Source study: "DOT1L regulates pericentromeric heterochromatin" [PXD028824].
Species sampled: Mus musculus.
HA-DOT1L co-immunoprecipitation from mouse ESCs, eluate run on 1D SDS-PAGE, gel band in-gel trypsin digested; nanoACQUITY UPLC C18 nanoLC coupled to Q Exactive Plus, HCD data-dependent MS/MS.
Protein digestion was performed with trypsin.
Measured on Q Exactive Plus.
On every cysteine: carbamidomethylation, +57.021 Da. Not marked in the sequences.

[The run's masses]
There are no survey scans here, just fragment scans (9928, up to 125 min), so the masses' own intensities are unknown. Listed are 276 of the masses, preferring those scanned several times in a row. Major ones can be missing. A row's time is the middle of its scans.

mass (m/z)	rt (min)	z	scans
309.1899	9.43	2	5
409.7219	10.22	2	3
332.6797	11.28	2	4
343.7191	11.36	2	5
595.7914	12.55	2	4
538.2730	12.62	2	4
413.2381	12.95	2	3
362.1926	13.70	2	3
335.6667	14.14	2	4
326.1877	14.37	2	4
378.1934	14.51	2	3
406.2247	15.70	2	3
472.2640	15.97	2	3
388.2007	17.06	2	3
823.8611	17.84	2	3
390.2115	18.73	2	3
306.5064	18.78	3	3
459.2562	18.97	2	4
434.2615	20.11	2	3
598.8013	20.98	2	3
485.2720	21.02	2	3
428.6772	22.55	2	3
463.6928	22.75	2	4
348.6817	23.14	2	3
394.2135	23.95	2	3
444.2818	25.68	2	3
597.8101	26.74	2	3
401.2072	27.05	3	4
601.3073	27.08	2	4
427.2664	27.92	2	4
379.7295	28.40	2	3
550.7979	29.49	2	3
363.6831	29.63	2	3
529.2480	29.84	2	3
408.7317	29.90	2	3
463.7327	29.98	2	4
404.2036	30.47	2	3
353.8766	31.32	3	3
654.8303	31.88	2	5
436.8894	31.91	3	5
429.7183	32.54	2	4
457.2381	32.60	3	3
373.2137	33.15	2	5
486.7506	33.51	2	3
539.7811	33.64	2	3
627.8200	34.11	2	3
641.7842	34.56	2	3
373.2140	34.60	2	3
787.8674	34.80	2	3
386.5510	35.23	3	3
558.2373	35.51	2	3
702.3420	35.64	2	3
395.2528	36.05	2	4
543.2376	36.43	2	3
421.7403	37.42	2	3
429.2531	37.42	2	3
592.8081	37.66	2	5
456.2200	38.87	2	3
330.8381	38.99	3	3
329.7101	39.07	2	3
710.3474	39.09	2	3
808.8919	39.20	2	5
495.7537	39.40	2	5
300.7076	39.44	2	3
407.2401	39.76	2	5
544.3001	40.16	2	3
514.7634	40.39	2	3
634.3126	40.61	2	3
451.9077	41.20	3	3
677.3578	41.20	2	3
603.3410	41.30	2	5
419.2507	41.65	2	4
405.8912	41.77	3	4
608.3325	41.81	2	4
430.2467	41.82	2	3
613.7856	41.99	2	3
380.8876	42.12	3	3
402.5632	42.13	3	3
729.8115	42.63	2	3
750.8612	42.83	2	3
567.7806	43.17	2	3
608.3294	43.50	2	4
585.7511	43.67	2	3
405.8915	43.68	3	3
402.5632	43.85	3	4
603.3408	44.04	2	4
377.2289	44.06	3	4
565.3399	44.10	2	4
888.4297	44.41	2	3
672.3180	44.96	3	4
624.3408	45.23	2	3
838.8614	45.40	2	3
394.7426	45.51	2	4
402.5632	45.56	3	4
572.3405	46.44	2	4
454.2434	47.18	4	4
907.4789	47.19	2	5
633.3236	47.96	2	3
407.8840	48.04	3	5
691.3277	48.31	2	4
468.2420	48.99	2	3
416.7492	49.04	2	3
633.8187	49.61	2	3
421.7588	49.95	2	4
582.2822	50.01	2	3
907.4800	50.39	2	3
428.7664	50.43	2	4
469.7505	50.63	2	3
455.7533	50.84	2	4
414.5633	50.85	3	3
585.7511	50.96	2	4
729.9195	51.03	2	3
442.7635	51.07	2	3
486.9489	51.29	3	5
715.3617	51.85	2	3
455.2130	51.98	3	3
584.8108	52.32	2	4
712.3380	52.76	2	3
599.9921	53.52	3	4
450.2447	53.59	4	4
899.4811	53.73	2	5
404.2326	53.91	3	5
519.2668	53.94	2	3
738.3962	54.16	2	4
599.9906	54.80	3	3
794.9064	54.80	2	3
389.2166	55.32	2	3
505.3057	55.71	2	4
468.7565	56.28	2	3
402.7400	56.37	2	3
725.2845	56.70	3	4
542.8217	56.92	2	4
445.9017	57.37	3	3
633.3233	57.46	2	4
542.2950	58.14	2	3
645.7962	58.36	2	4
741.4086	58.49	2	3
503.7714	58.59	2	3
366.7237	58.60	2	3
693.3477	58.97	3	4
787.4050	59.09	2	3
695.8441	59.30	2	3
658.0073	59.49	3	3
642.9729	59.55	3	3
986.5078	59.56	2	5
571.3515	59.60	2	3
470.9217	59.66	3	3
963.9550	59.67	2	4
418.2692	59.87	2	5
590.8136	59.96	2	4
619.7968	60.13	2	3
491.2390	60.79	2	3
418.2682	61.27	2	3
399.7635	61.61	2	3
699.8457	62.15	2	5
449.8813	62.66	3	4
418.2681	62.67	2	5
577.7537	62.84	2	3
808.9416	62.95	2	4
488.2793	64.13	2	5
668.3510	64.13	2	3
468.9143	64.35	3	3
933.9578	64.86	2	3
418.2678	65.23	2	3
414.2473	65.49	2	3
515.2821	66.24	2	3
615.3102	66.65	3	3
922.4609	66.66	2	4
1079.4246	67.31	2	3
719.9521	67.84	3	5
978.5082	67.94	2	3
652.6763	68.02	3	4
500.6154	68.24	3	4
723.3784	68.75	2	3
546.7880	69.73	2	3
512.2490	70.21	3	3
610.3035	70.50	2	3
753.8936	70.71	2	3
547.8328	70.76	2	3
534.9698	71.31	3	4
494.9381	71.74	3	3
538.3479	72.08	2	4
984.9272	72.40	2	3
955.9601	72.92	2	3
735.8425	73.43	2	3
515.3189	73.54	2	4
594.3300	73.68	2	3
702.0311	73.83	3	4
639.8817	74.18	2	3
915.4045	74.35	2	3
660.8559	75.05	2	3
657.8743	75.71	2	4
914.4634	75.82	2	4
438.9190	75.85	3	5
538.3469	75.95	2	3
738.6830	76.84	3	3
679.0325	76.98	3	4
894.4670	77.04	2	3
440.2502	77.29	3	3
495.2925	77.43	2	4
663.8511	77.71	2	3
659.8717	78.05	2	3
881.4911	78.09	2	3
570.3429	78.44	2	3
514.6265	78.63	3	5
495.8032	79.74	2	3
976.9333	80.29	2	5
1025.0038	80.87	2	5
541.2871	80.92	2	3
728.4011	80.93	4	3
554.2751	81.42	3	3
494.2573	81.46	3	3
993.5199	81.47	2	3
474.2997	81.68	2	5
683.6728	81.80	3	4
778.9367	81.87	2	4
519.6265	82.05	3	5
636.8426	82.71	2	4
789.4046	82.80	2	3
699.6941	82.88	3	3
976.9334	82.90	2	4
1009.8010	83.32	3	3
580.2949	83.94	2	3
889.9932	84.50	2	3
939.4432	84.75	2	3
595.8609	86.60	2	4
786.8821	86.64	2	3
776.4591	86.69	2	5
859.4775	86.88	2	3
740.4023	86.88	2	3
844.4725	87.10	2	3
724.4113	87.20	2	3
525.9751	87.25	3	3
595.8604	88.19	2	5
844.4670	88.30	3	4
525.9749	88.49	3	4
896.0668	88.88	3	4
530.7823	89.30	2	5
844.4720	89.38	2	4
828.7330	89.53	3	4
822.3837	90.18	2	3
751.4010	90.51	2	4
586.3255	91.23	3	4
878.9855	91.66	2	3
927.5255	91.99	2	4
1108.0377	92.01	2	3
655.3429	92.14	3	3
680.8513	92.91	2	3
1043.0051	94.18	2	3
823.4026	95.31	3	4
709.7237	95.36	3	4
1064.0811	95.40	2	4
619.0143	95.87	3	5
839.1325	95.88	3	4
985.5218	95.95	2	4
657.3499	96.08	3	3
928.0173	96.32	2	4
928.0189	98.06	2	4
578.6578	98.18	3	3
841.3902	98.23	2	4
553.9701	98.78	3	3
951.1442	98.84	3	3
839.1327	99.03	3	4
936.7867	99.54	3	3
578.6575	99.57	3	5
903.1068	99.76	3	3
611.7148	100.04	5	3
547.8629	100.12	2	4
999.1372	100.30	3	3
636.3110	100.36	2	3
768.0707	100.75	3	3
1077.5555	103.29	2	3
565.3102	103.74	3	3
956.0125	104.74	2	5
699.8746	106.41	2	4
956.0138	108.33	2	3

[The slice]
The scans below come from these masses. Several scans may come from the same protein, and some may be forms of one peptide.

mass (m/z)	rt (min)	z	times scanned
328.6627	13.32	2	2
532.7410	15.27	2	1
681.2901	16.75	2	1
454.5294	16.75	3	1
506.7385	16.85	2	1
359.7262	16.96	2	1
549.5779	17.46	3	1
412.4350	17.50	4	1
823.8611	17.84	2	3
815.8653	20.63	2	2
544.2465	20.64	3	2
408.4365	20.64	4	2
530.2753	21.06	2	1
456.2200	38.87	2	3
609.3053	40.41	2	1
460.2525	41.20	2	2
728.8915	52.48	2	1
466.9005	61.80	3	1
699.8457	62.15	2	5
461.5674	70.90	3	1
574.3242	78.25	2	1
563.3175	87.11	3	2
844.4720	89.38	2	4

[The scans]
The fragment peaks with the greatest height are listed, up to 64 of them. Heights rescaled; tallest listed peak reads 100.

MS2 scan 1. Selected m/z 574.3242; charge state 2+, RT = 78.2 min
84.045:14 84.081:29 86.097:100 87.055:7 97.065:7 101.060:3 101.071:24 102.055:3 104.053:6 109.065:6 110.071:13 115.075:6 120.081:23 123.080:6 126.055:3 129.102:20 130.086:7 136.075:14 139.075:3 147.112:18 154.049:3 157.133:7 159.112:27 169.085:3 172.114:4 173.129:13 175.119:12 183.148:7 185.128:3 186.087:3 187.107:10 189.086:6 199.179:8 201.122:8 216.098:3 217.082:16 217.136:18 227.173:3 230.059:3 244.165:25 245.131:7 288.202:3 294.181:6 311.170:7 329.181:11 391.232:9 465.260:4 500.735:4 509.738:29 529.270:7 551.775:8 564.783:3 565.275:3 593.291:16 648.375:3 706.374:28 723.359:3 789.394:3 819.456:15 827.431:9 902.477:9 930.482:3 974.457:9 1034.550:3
Annotated peaks: imm. Q-NH3 (84.045); imm. K-NH3 (84.081); imm. L/I (86.097); imm. Q (101.071); imm. F (120.081); y_1-H2O (129.102); y_1-NH3 (130.086); y_1 (147.112); a_2 (173.129); internal IL-CO (199.179); b_2 (201.122); internal SQ (216.098); internal IL (227.173); y_2 (244.165); b_3-H2O (311.170); b_3 (329.181); y_3 (391.232); y_8-H2O(2+) (465.260); y_5 (593.291); y_6 (706.374); y_7 (819.456); y_8-NH3 (930.482); y_9 (1034.550)
Peptide matches: {"LSQILSDFPK": 0.99}
Source protein: GTP-binding protein 4 (Gtpbp4, Q99ME9)

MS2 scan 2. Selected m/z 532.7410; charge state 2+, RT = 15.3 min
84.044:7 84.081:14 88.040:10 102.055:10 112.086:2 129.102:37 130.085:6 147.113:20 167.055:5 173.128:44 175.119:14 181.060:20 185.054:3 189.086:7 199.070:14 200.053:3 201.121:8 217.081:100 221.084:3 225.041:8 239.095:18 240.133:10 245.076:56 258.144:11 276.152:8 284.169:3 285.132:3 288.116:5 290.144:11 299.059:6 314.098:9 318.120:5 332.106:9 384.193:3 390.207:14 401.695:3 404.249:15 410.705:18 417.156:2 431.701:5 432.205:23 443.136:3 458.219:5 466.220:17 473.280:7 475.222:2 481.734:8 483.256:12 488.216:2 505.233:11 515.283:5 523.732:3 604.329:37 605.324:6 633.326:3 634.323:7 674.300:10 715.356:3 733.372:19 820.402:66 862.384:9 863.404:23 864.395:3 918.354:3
Annotated peaks: imm. E-H2O (84.044); imm. K-NH3 (84.081); a_1 (88.040); imm. E (102.055); y_1-H2O (129.102); y_1-NH3 (130.085); y_1 (147.113); a_2 (217.081); b_2 (245.076); y_2-H2O (258.144); y_2 (276.152); internal SEA (288.116); b_3-H2O (314.098); b_3 (332.106); y_7-H2O(2+) (401.695); y_3 (404.249); y_7(2+) (410.705); b_4-H2O (443.136); y_8-H2O(2+) (466.220); y_8(2+) (475.222); y_4-H2O (515.283); parent-H2O(2+) (523.732); y_5 (604.329); y_6-H2O (715.356); y_6 (733.372); y_7 (820.402)
Peptide matches: {"DESEAEKEK": 0.99}
Source protein: Protein RCC2 (Rcc2, Q8BK67)

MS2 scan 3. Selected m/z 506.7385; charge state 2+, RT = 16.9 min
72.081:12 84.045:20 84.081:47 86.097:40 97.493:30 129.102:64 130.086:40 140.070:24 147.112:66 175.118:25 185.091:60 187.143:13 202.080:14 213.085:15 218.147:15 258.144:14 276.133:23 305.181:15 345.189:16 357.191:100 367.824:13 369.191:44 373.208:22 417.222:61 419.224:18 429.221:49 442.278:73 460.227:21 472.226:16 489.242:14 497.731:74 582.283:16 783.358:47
Annotated peaks: imm. Q-NH3 (84.045); imm. K-NH3 (84.081); y_1-H2O (129.102); y_1-NH3 (130.086); y_1 (147.112); b_2-NH3 (213.085); y_2 (218.147); y_3 (305.181); y_4 (419.224); parent-H2O(2+) (497.731); y_5 (582.283); y_7 (783.358)
Peptide matches: {"QTSNYNSAK": 0.99}
Source protein: Serine/threonine-protein kinase RIO1 (Riok1, Q922Q2)

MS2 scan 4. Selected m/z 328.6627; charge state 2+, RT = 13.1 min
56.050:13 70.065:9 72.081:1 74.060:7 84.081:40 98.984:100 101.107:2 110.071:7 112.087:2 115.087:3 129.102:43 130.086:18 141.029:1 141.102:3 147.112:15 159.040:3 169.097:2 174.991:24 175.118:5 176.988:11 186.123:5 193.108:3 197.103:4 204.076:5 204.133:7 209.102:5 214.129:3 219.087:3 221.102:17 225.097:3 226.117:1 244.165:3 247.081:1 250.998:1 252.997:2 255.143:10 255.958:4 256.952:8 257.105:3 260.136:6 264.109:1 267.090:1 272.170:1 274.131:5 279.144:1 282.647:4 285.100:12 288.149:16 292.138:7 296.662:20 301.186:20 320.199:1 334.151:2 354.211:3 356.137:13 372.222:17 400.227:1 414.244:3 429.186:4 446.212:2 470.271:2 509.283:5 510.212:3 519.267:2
Annotated peaks: no assignments
Peptide matches: none found

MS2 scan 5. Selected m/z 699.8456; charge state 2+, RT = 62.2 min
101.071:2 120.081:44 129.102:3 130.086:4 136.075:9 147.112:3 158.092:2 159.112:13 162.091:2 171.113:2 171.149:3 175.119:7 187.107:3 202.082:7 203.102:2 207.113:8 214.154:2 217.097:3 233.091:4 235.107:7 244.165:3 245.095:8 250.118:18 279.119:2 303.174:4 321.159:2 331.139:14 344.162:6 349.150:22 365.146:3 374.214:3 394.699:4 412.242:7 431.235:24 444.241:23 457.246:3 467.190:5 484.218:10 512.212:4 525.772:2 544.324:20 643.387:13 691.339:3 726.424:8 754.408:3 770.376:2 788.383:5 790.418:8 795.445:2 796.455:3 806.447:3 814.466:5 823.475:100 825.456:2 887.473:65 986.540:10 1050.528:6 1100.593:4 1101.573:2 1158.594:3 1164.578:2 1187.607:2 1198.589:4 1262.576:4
Annotated peaks: imm. Q (101.071); imm. F (120.081); imm. Y (136.075); y_1-NH3 (158.092); internal LG (171.113); y_1 (175.119); internal SN (202.082); a_2 (207.113); b_2-H2O (217.097); b_2 (235.107); internal PM(ox) (245.095); y_2 (303.174); b_3-H2O (331.139); internal PM(ox)V (344.162); b_3 (349.150); internal SNY (365.146); y_3 (374.214); y_8-CH4SO(2+) (412.242); y_4 (431.235); y_8(2+) (444.241); internal PM(ox)VL (457.246); a_4 (484.218); b_4 (512.212); y_9(2+) (525.772); y_5 (544.324); y_6 (643.387); y_7-CH4SO (726.424); y_7 (790.418); y_8-CH4SO (823.475); y_8 (887.473); y_9-CH4SO (986.540); y_9 (1050.528); y_10 (1164.578); y_11-CH4SO (1187.607)
Peptide matches: {"FSNYPM(ox)VLGAQR": 0.99}
Source protein: E3 ubiquitin-protein ligase TRIM21 (Trim21, Q62191)

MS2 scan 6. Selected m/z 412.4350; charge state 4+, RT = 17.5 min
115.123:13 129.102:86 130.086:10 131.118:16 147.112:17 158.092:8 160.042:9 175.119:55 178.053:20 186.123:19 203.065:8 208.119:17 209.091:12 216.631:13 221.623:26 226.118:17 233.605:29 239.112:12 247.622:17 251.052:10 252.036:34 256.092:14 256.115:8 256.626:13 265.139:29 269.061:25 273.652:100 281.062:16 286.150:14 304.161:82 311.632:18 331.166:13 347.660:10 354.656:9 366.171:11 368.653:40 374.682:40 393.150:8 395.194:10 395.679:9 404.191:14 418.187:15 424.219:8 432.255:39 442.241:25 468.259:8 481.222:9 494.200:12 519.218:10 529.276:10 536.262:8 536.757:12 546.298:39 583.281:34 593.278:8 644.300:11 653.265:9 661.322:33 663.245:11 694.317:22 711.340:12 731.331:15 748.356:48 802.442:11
Annotated peaks: y_1-NH3 (158.092); y_1 (175.119); internal SD (203.065); y_3-NH3(2+) (208.119); y_3(2+) (216.631); internal TH (239.112); b_3-CH4SO (256.092); y_4-NH3(2+) (265.139); y_4(2+) (273.652); y_2-H2O (286.150); y_2 (304.161); y_5(2+) (331.166); y_6-NH3(2+) (366.171); y_6(2+) (374.682); y_7(2+) (424.219); y_3 (432.255); b_5-CH4SO (494.200); y_4-NH3 (529.276); y_9-H2O(2+) (536.262); y_9-NH3(2+) (536.757); y_4 (546.298); y_5-NH3 (644.300); y_5 (661.322); y_6-NH3 (731.331); y_6 (748.356)
Peptide matches: {"M(ox)GDTHQNVSDNKER": 0.98}
Source protein: E3 ubiquitin-protein ligase TRIM21 (Trim21, Q62191)

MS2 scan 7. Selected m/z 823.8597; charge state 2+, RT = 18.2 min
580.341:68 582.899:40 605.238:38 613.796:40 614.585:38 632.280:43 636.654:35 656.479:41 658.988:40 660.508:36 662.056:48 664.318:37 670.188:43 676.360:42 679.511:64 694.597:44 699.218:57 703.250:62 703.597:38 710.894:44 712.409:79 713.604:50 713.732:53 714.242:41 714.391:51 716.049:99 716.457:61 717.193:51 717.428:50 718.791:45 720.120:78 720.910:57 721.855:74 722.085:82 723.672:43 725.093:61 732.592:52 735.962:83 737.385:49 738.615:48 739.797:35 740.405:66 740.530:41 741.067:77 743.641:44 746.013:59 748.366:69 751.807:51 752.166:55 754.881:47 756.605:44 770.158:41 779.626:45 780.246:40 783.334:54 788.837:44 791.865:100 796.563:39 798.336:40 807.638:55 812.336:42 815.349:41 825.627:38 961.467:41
Annotated peaks: y_10(2+) (613.796); y_11(2+) (664.318); y_6 (748.366); parent-CH4SO(2+) (791.865); parent-NH3(2+) (815.349); y_8 (961.467)
Peptide matches: {"M(ox)GDTHQNVSDNKER": 0.90}
Source protein: E3 ubiquitin-protein ligase TRIM21 (Trim21, Q62191)

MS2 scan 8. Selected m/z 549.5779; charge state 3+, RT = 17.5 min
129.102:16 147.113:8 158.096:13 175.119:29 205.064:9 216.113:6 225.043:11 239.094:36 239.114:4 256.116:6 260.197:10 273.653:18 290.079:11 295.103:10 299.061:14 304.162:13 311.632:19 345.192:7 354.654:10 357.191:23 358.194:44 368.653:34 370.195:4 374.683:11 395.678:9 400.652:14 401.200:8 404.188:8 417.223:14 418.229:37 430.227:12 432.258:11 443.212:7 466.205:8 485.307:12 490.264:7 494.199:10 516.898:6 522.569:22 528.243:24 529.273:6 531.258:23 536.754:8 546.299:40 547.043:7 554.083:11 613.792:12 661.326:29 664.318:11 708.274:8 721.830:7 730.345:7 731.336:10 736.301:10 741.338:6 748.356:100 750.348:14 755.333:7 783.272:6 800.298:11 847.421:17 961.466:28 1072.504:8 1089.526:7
Same neutral mass as scan 6, at another charge and at about the same time. Recurring here: scan 6's y_1, y_2, y_3, y_4, y_4(2+), y_5, y_6 and y_6(2+).
Annotated peaks: y_1 (175.119); b_2 (205.064); internal TH (239.114); y_4(2+) (273.653); y_2 (304.162); y_6(2+) (374.683); b_7(2+) (400.652); y_3 (432.258); y_11(3+) (443.212); b_5-CH4SO (494.199); parent-CH4SO(3+) (528.243); y_4-NH3 (529.273); y_9-NH3(2+) (536.754); y_4 (546.299); y_10(2+) (613.792); y_5 (661.326); y_11(2+) (664.318); y_12(2+) (721.830); y_6-H2O (730.345); y_6-NH3 (731.336); b_7-CH4SO (736.301); y_13-H2O(2+) (741.338); y_6 (748.356); y_13(2+) (750.348); b_7-NH3 (783.272); b_7 (800.298); y_7 (847.421); y_8 (961.466); y_9-NH3 (1072.504); y_9 (1089.526)
Peptide matches: {"M(ox)GDTHQNVSDNKER": 0.99}
Source protein: E3 ubiquitin-protein ligase TRIM21 (Trim21, Q62191)

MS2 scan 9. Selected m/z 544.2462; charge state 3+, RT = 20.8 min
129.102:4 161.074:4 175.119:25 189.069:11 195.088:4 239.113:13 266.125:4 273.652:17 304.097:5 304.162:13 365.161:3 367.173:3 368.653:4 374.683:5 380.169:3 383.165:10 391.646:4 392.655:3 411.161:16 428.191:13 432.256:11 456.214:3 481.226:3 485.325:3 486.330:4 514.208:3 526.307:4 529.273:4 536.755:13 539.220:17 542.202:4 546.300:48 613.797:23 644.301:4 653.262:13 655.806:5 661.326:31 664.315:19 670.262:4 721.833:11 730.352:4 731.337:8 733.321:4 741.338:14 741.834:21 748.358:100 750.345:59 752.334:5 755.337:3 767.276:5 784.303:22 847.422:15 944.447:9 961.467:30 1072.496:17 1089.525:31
Against scan 7, this peptide measures about 15.99 Da lighter. The peaks in common include scan 7's y_6, y_8, y_10(2+) and y_11(2+).
Annotated peaks: a_2 (161.074); y_1 (175.119); b_2 (189.069); internal TH (239.113); internal HQ (266.125); y_4(2+) (273.652); b_3 (304.097); y_2 (304.162); internal THQ (367.173); y_6(2+) (374.683); internal HQN (380.169); b_7(2+) (392.655); internal GDTH (411.161); y_3 (432.256); a_5 (514.208); y_4-NH3 (529.273); y_9-NH3(2+) (536.755); b_5 (542.202); y_4 (546.300); y_10(2+) (613.797); y_5-NH3 (644.301); y_11-NH3(2+) (655.806); y_5 (661.326); y_11(2+) (664.315); b_6 (670.262); y_12(2+) (721.833); y_6-H2O (730.352); y_6-NH3 (731.337); y_13-H2O(2+) (741.338); y_13-NH3(2+) (741.834); y_6 (748.358); y_13(2+) (750.345); b_7-NH3 (767.276); b_7 (784.303); y_7 (847.422); y_8-NH3 (944.447); y_8 (961.467); y_9-NH3 (1072.496); y_9 (1089.525)
Peptide matches: {"MGDTHQNVSDNKER": 0.99}
Source protein: E3 ubiquitin-protein ligase TRIM21 (Trim21, Q62191)

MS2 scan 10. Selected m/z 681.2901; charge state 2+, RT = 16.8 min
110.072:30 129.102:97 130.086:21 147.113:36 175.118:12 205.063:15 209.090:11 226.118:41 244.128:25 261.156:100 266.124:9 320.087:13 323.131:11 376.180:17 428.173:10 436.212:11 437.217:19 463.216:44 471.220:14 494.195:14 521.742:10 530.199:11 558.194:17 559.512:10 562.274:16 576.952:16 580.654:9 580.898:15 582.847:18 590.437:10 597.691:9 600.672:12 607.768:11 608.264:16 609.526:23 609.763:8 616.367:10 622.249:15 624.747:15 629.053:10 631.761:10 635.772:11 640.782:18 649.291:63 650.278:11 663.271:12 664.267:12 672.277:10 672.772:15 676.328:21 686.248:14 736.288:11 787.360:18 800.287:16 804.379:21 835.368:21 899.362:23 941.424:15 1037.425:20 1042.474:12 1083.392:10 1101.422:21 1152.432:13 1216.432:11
Relative to scan 7, the neutral mass is about 285.14 Da lighter. Moved by the same mass, divided by the ion's charge: scan 7's y_6 to 463.216 (y_4 here), y_8 to 676.328 (y_6 here), y_10(2+) to 471.220 (y_8(2+) here), y_11(2+) to 521.742 (y_9(2+) here).
Annotated peaks: imm. H (110.072); y_1-H2O (129.102); y_1-NH3 (130.086); y_1 (147.113); b_2 (205.063); y_2-NH3 (244.128); y_2 (261.156); internal HQ (266.124); b_3 (320.087); y_3 (376.180); y_4 (463.216); y_8(2+) (471.220); b_5-CH4SO (494.195); y_9(2+) (521.742); a_5 (530.199); b_5 (558.194); y_5 (562.274); y_11(2+) (607.768); y_11(2+) 13C (608.264); b_6-CH4SO (622.249); parent-CH4SO(2+) (649.291); parent-H2O(2+) (672.277); parent-NH3(2+) (672.772); y_6 (676.328); b_6 (686.248); y_7-NH3 (787.360); b_7 (800.287); y_7 (804.379); b_8-CH4SO (835.368); b_8 (899.362); y_8 (941.424); b_10-CH4SO (1037.425); y_9 (1042.474); b_10-H2O (1083.392); b_10 (1101.422)
Peptide matches: {"M(ox)GDTHQNVSDNK": 0.99}
Source protein: E3 ubiquitin-protein ligase TRIM21 (Trim21, Q62191)

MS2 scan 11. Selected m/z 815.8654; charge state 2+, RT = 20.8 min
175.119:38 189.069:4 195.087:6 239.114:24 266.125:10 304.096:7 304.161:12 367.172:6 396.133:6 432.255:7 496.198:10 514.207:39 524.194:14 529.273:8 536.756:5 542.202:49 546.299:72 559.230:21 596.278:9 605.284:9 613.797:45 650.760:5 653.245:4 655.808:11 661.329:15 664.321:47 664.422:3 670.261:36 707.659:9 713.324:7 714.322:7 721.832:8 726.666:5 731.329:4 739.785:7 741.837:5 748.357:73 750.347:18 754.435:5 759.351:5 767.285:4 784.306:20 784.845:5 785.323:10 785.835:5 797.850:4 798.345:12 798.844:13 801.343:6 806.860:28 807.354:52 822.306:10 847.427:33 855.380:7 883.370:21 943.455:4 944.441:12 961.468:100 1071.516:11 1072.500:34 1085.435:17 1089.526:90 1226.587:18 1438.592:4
The same neutral mass as scan 9, at another charge and at about the same time. Shared peaks include that scan's y_6, y_7, y_8, y_9, y_10(2+), y_11(2+), y_12(2+) and y_13(2+).
Annotated peaks: y_1 (175.119); b_2 (189.069); internal TH (239.114); internal HQ (266.125); b_3 (304.096); y_2 (304.161); internal THQ (367.172); y_3 (432.255); a_5 (514.207); b_5-H2O (524.194); y_4-NH3 (529.273); y_9-NH3(2+) (536.756); b_5 (542.202); y_4 (546.299); y_10-NH3(2+) (605.284); y_10(2+) (613.797); y_11-NH3(2+) (655.808); y_5 (661.329); y_11(2+) (664.321); b_6 (670.261); y_12-NH3(2+) (713.324); y_12(2+) (721.832); y_6-NH3 (731.329); y_13-NH3(2+) (741.837); y_6 (748.357); y_13(2+) (750.347); b_7 (784.306); parent-H2O(2+) (806.860); parent-NH3(2+) (807.354); y_7 (847.427); a_8 (855.380); b_8 (883.370); y_8-H2O (943.455); y_8-NH3 (944.441); y_8 (961.468); y_9-H2O (1071.516); y_9-NH3 (1072.500); b_10 (1085.435); y_9 (1089.526); y_10 (1226.587); b_13-H2O (1438.592)
Peptide matches: {"MGDTHQNVSDNKER": 0.99}
Source protein: E3 ubiquitin-protein ligase TRIM21 (Trim21, Q62191)

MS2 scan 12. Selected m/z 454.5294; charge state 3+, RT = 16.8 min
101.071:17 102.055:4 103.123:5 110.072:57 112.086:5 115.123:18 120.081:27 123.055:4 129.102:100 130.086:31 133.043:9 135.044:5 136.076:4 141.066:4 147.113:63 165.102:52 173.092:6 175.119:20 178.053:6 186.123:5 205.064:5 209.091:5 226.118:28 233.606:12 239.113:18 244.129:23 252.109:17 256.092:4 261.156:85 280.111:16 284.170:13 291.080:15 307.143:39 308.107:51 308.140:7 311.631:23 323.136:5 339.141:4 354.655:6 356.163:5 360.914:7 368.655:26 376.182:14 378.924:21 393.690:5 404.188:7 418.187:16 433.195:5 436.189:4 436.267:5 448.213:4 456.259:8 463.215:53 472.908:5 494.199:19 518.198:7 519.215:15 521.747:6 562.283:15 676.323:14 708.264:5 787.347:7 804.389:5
The same neutral mass as scan 10, in a different charge state and at about the same time. Recurring here: scan 10's y_1, y_2, y_3, y_4, y_5, y_6, y_7 and y_9(2+).
Annotated peaks: imm. Q (101.071); imm. H (110.072); y_1-H2O (129.102); y_1-NH3 (130.086); b_2-CH4SO (141.066); y_1 (147.113); b_2 (205.064); y_2-NH3 (244.129); b_3-CH4SO (256.092); y_2 (261.156); y_3 (376.182); y_7-H2O(2+) (393.690); parent-CH4SO(3+) (433.195); y_4 (463.215); b_5-CH4SO (494.199); y_9(2+) (521.747); y_5 (562.283); y_6 (676.323); y_7 (804.389)
Peptide matches: {"M(ox)GDTHQNVSDNK": 0.99}
Source protein: E3 ubiquitin-protein ligase TRIM21 (Trim21, Q62191)

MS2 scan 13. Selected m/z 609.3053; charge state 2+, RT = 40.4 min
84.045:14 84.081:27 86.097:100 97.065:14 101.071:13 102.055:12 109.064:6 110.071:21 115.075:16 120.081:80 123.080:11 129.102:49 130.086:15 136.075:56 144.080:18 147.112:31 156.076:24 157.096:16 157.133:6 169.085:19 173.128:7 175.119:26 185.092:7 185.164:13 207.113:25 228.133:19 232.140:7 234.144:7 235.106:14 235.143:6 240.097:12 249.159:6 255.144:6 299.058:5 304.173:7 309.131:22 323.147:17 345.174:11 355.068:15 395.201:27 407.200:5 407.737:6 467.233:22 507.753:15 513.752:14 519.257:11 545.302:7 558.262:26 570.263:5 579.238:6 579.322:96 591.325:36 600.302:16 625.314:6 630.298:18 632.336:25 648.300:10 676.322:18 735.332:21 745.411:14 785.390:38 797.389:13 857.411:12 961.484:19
Annotated peaks: imm. E-H2O (84.045); imm. L/I (86.097); a_1 (101.071); imm. E (102.055); y_1 (175.119); b_2-NH3 (240.097); y_5 (545.302); parent-H2O(2+) (600.302); y_6 (632.336); y_7 (745.411); b_8-H2O (797.389); y_9 (961.484)
Peptide matches: {"QQSEISAAVER": 0.90}
Source protein: Protein PRRC2C (Prrc2c, Q3TLH4)

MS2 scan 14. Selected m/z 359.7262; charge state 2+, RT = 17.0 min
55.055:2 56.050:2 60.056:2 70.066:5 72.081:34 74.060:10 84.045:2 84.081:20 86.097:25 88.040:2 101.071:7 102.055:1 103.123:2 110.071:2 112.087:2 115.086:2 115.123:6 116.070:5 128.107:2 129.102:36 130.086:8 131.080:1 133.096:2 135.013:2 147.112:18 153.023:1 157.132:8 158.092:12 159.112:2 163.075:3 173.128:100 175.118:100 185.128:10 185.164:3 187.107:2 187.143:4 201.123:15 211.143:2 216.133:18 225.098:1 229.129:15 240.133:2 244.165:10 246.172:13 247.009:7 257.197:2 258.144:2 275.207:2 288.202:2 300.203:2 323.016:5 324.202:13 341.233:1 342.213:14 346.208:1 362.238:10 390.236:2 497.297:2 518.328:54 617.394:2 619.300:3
Annotated peaks: imm. V (72.081); a_1 (74.060); imm. K-NH3 (84.081); y_1-H2O (129.102); y_1-NH3 (130.086); y_1 (147.112); internal VS-CO (159.112); a_2 (173.128); internal VS (187.107); b_2 (201.123); internal SK (216.133); b_3-H2O (240.133); y_2-H2O (257.197); b_3 (258.144); y_2 (275.207); y_3 (362.238); y_5 (518.328); y_6 (617.394)
Peptide matches: {"TVGVSKK": 0.99}
Source protein: Small ribosomal subunit protein uS13 (Rps18, P62270)

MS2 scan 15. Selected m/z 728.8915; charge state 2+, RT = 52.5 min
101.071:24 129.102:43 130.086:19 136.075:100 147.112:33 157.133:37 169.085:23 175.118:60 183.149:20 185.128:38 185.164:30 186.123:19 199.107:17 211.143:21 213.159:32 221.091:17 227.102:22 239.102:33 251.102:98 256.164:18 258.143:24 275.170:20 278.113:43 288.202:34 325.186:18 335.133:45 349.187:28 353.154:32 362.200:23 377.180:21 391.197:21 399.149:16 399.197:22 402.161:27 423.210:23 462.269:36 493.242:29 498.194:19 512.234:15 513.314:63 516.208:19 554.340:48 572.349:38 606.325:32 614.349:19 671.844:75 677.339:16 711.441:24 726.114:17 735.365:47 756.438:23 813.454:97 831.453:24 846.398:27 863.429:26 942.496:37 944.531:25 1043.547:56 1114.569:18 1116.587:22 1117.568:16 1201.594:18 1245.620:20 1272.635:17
Annotated peaks: imm. Q (101.071); a_2 (157.133); y_1 (175.118); b_2 (185.128); b_3 (256.164); y_2 (288.202); b_4-H2O (325.186); y_4 (513.314); y_7 (756.438); y_8 (813.454); y_9 (942.496); y_10 (1043.547); y_11 (1114.569); y_13 (1272.635)
Peptide matches: {"AIASATEGGSVPQIR": 0.99}
Source protein: Apoptosis-inducing factor 1, mitochondrial (Aifm1, Q9Z0X1)

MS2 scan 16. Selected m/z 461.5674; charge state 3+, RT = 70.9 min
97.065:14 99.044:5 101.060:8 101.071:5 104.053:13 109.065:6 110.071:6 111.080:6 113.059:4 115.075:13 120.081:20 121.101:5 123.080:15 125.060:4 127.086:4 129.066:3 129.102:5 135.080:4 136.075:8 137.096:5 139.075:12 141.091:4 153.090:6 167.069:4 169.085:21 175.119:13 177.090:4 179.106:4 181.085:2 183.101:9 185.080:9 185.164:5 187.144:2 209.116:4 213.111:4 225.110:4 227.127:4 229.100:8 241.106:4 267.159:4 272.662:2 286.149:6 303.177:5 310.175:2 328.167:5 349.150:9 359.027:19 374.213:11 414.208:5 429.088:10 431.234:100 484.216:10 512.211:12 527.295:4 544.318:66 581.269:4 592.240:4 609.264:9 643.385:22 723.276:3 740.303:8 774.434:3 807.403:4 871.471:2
Against scan 5, this peptide measures about 16.00 Da lighter. Shared peaks include that scan's b_3, b_4, y_1, y_2, y_3, y_4, y_5 and y_6. Shifted by that mass: scan 5's y_7 to 774.434, y_8 to 871.471.
Annotated peaks: imm. Q (101.071); imm. M (104.053); imm. F (120.081); internal GA (129.066); imm. Y (136.075); y_1 (175.119); internal PM (229.100); y_5(2+) (272.662); y_2-NH3 (286.149); y_2 (303.177); internal PMV (328.167); b_3 (349.150); y_3 (374.213); y_4-NH3 (414.208); y_4 (431.234); a_4 (484.216); b_4 (512.211); y_5-NH3 (527.295); y_5 (544.318); a_5 (581.269); b_5-NH3 (592.240); b_5 (609.264); y_6 (643.385); b_6-NH3 (723.276); b_6 (740.303); y_7 (774.434); y_8 (871.471)
Peptide matches: {"FSNYPMVLGAQR": 0.99}
Source protein: E3 ubiquitin-protein ligase TRIM21 (Trim21, Q62191)

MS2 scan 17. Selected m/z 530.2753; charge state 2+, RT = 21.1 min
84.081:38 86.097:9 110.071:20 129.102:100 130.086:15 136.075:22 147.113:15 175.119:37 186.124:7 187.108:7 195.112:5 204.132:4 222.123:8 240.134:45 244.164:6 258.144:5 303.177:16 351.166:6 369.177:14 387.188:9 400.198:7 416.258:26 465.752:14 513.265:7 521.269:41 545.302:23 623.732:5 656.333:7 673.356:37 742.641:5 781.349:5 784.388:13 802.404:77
Annotated peaks: imm. K-NH3 (84.081); imm. L/I (86.097); y_1 (175.119); b_2-H2O (240.134); b_2 (258.144); y_2 (303.177); b_3-H2O (369.177); b_3 (387.188); y_3 (416.258); y_7(2+) (465.752); parent-H2O(2+) (521.269); y_4 (545.302); y_5-NH3 (656.333); y_5 (673.356); y_6-H2O (784.388); y_6 (802.404)
Peptide matches: {"EKEQELQR": 0.99}
Source protein: Protein PRRC2C (Prrc2c, Q3TLH4)

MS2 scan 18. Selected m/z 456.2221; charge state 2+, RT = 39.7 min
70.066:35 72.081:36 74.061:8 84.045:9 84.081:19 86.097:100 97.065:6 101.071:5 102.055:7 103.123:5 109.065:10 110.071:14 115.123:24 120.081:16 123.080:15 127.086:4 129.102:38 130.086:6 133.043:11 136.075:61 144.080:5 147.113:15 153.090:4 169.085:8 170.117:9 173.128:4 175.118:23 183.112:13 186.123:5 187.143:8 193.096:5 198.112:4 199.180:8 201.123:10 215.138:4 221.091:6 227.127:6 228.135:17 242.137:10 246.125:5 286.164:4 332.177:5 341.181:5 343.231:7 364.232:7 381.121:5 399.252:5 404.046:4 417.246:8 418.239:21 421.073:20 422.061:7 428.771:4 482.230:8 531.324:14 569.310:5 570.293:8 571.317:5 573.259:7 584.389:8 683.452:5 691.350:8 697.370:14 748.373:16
Annotated peaks: imm. V (72.081); imm. L/I (86.097); imm. C(cam) (133.043); imm. Y (136.075); y_1 (175.118); a_2 (193.096); b_2 (221.091); b_3 (381.121); y_4 (418.239); y_5 (531.324); y_6 (691.350); y_7 (748.373)
Peptide matches: {"YGCLSGVR": 0.99}
Source protein: Protein RCC2 (Rcc2, Q8BK67)

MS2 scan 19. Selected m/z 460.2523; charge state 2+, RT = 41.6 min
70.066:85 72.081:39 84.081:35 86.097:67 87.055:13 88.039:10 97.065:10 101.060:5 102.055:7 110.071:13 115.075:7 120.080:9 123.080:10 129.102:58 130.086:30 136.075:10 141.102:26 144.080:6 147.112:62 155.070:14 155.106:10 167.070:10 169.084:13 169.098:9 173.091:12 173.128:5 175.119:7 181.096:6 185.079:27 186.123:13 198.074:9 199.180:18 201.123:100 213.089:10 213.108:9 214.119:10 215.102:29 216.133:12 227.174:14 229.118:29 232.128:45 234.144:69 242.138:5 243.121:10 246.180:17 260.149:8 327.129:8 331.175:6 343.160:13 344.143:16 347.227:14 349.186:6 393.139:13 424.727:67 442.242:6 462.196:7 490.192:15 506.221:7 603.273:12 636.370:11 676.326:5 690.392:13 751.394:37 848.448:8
Annotated peaks: imm. V (72.081); imm. K-NH3 (84.081); imm. L/I (86.097); imm. E (102.055); y_1-H2O (129.102); y_1-NH3 (130.086); y_1 (147.112); a_2 (173.128); y_2-H2O (186.123); b_2 (201.123); b_4 (490.192); b_5 (603.273)
Peptide matches: {"TVCELLGK": 0.60, "APDNYIVK": 0.15, "none of these": 0.25}
Different peptides fit this precursor.
Source protein: Cytoplasmic dynein 2 heavy chain 1 (Dync2h1, Q45VK7), if the peptide is right

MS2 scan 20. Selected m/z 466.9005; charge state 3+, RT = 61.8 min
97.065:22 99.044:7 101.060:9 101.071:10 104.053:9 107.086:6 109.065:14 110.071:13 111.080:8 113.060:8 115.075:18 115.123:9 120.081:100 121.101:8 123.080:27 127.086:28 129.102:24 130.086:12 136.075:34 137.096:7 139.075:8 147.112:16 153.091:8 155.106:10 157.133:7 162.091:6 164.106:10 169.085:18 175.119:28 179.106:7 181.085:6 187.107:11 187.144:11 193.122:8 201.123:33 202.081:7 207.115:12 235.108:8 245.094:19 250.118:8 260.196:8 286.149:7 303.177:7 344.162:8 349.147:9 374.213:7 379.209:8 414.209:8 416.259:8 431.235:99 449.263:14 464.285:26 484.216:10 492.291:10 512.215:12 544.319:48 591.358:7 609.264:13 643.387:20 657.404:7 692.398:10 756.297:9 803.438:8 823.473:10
The same neutral mass as scan 5, in a different charge state and at about the same time. Shared peaks include scan 5's b_3, b_4, y_1, y_2, y_3, y_4, y_5 and y_6.
Annotated peaks: imm. Q (101.071); imm. M (104.053); imm. F (120.081); imm. Y (136.075); y_1 (175.119); internal SN (202.081); a_2 (207.115); b_2 (235.108); internal PM(ox) (245.094); y_2-NH3 (286.149); y_2 (303.177); internal PM(ox)V (344.162); b_3 (349.147); y_3 (374.213); y_4-NH3 (414.209); y_4 (431.235); a_4 (484.216); b_4 (512.215); y_5 (544.319); b_5 (609.264); y_6 (643.387); b_6 (756.297); y_8-CH4SO (823.473)
Peptide matches: {"FSNYPM(ox)VLGAQR": 0.99}
Source protein: E3 ubiquitin-protein ligase TRIM21 (Trim21, Q62191)

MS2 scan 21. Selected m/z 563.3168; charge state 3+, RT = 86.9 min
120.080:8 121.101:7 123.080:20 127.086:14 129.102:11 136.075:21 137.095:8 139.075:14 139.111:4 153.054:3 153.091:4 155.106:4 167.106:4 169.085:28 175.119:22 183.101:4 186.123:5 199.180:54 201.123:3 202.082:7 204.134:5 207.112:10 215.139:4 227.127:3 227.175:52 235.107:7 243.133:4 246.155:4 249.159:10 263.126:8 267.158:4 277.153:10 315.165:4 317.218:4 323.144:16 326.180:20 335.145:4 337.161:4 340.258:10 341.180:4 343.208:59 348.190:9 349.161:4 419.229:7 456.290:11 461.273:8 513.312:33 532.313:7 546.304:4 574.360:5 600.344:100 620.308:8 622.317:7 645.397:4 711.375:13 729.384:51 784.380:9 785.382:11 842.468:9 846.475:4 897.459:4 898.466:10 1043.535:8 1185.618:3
Annotated peaks: imm. Y (136.075); y_1 (175.119); a_2 (199.180); internal SN (202.082); internal YA-CO (207.112); internal LE-CO (215.139); b_2 (227.175); internal YA (235.107); internal LE (243.133); y_2 (246.155); internal IY-CO (249.159); internal IY (277.153); internal SNL (315.165); y_3-NH3 (326.180); b_3 (340.258); y_3 (343.208); internal IYA (348.190); internal IYAA (419.229); y_4 (456.290); internal LIYA (461.273); y_5 (513.312); b_5 (574.360); y_6 (600.344); b_6 (645.397); y_7-H2O (711.375); y_7 (729.384); y_8 (842.468); b_8 (846.475); y_10 (1043.535); y_12 (1185.618)
Peptide matches: {"LLIYAASNLESGIPAR": 0.99}
Source protein: Ig kappa chain V-III region CBPC 101 (P01664)

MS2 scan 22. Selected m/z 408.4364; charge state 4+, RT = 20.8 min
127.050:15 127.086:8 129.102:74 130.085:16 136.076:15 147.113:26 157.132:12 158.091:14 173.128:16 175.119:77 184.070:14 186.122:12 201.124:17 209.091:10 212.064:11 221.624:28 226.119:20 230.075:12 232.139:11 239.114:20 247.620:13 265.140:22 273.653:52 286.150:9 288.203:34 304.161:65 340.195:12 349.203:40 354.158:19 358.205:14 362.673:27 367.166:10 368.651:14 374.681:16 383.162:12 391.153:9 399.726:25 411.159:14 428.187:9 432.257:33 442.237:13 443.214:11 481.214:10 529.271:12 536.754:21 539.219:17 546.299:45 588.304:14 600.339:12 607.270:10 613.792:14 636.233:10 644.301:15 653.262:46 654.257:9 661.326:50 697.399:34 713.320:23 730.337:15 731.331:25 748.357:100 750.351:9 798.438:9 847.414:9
The same neutral mass as scan 11, at another charge and at about the same time. The peaks in common include that scan's y_2, y_3, y_4, y_5, y_6, y_7, y_10(2+) and y_13(2+).
Annotated peaks: y_1-NH3 (158.091); y_1 (175.119); internal DN (230.075); internal TH (239.114); y_4-NH3(2+) (265.140); y_4(2+) (273.653); y_2-H2O (286.150); y_2 (304.161); y_6(2+) (374.681); internal GDTH (411.159); y_3 (432.257); y_11(3+) (443.214); internal THQN (481.214); y_4-NH3 (529.271); y_9-NH3(2+) (536.754); y_4 (546.299); y_10(2+) (613.792); y_5-NH3 (644.301); y_5 (661.326); y_12-NH3(2+) (713.320); y_6-H2O (730.337); y_6-NH3 (731.331); y_6 (748.357); y_13(2+) (750.351); y_7 (847.414)
Peptide matches: {"MGDTHQNVSDNKER": 0.99}
Source protein: E3 ubiquitin-protein ligase TRIM21 (Trim21, Q62191)

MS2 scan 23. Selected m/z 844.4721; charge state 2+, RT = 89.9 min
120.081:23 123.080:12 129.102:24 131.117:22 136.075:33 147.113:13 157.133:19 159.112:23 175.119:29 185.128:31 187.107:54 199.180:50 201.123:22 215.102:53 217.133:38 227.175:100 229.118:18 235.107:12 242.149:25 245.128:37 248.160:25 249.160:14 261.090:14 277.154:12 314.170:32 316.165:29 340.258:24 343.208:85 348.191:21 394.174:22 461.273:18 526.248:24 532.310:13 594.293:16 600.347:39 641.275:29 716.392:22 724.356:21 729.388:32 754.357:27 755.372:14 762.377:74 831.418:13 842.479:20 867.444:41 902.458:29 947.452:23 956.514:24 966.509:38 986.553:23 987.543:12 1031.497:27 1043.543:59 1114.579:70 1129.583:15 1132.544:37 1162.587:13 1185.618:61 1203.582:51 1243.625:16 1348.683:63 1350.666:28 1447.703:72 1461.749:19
Same neutral mass as scan 21, at another charge, but 3 min later. The peaks in common include that scan's b_3, y_1, y_3, y_6, y_7, y_8, y_10 and y_12.
Annotated peaks: imm. Y (136.075); y_1 (175.119); a_2 (199.180); b_2 (227.175); b_3 (340.258); y_3 (343.208); internal IYA (348.191); internal LIYA (461.273); y_6 (600.347); y_7 (729.388); y_8 (842.479); y_9 (956.514); y_10 (1043.543); y_11 (1114.579); y_12 (1185.618); y_13 (1348.683); y_14 (1461.749)
Peptide matches: {"LLIYAASNLESGIPAR": 0.99}
Source protein: Ig kappa chain V-III region CBPC 101 (P01664)
Likely co-fragmented peptide: LQPFATEADVEEALR (2+, m/z 844.92): b_2 (242.149); y_6 (716.392); y_7 (831.418); y_8 (902.458); y_9 (1031.497); y_10 (1132.544); y_11 (1203.582); y_13 (1447.703)

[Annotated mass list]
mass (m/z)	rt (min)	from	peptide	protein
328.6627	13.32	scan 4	not assigned	-
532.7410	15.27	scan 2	DESEAEKEK	Rcc2
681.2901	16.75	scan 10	M(ox)GDTHQNVSDNK	Trim21
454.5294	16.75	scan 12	M(ox)GDTHQNVSDNK	Trim21
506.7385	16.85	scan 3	QTSNYNSAK	Riok1
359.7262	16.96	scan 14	TVGVSKK	Rps18
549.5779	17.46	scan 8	M(ox)GDTHQNVSDNKER	Trim21
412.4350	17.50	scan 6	M(ox)GDTHQNVSDNKER	Trim21
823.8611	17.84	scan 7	M(ox)GDTHQNVSDNKER	Trim21
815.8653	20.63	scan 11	MGDTHQNVSDNKER	Trim21
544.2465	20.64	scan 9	MGDTHQNVSDNKER	Trim21
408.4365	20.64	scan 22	MGDTHQNVSDNKER	Trim21
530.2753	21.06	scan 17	EKEQELQR	Prrc2c
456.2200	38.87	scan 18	YGCLSGVR	Rcc2
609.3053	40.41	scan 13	QQSEISAAVER	Prrc2c
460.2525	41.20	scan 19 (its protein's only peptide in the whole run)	TVCELLGK (uncertain)	Dync2h1, if the peptide is right (rests on one peptide)
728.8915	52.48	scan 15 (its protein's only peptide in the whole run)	AIASATEGGSVPQIR	Aifm1 (rests on one peptide)
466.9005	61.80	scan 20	FSNYPM(ox)VLGAQR	Trim21
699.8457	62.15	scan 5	FSNYPM(ox)VLGAQR	Trim21
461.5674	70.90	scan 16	FSNYPMVLGAQR	Trim21
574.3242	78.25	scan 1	LSQILSDFPK	Gtpbp4
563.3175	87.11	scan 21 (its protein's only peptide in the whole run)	LLIYAASNLESGIPAR	Ig kappa chain V-III region CBPC 101 (P01664) (rests on one peptide)
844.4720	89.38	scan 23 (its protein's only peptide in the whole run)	LLIYAASNLESGIPAR	Ig kappa chain V-III region CBPC 101 (P01664) (rests on one peptide)

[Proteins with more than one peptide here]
- Scans 2 and 18: 2 peptides of Protein RCC2 (Rcc2, Q8BK67). These scans cover residues 140-147 and 500-508 of its 520 residues.
- Scans 5, 6, 7, 8, 9, 10, 11, 12, 16, 20 and 22: 3 peptides of E3 ubiquitin-protein ligase TRIM21 (Trim21, Q62191). These scans cover residues 315-340 of its 470 residues.
- Scans 13 and 17: 2 peptides of Protein PRRC2C (Prrc2c, Q3TLH4). These scans cover residues 452-462 and 551-558 of its 2846 residues.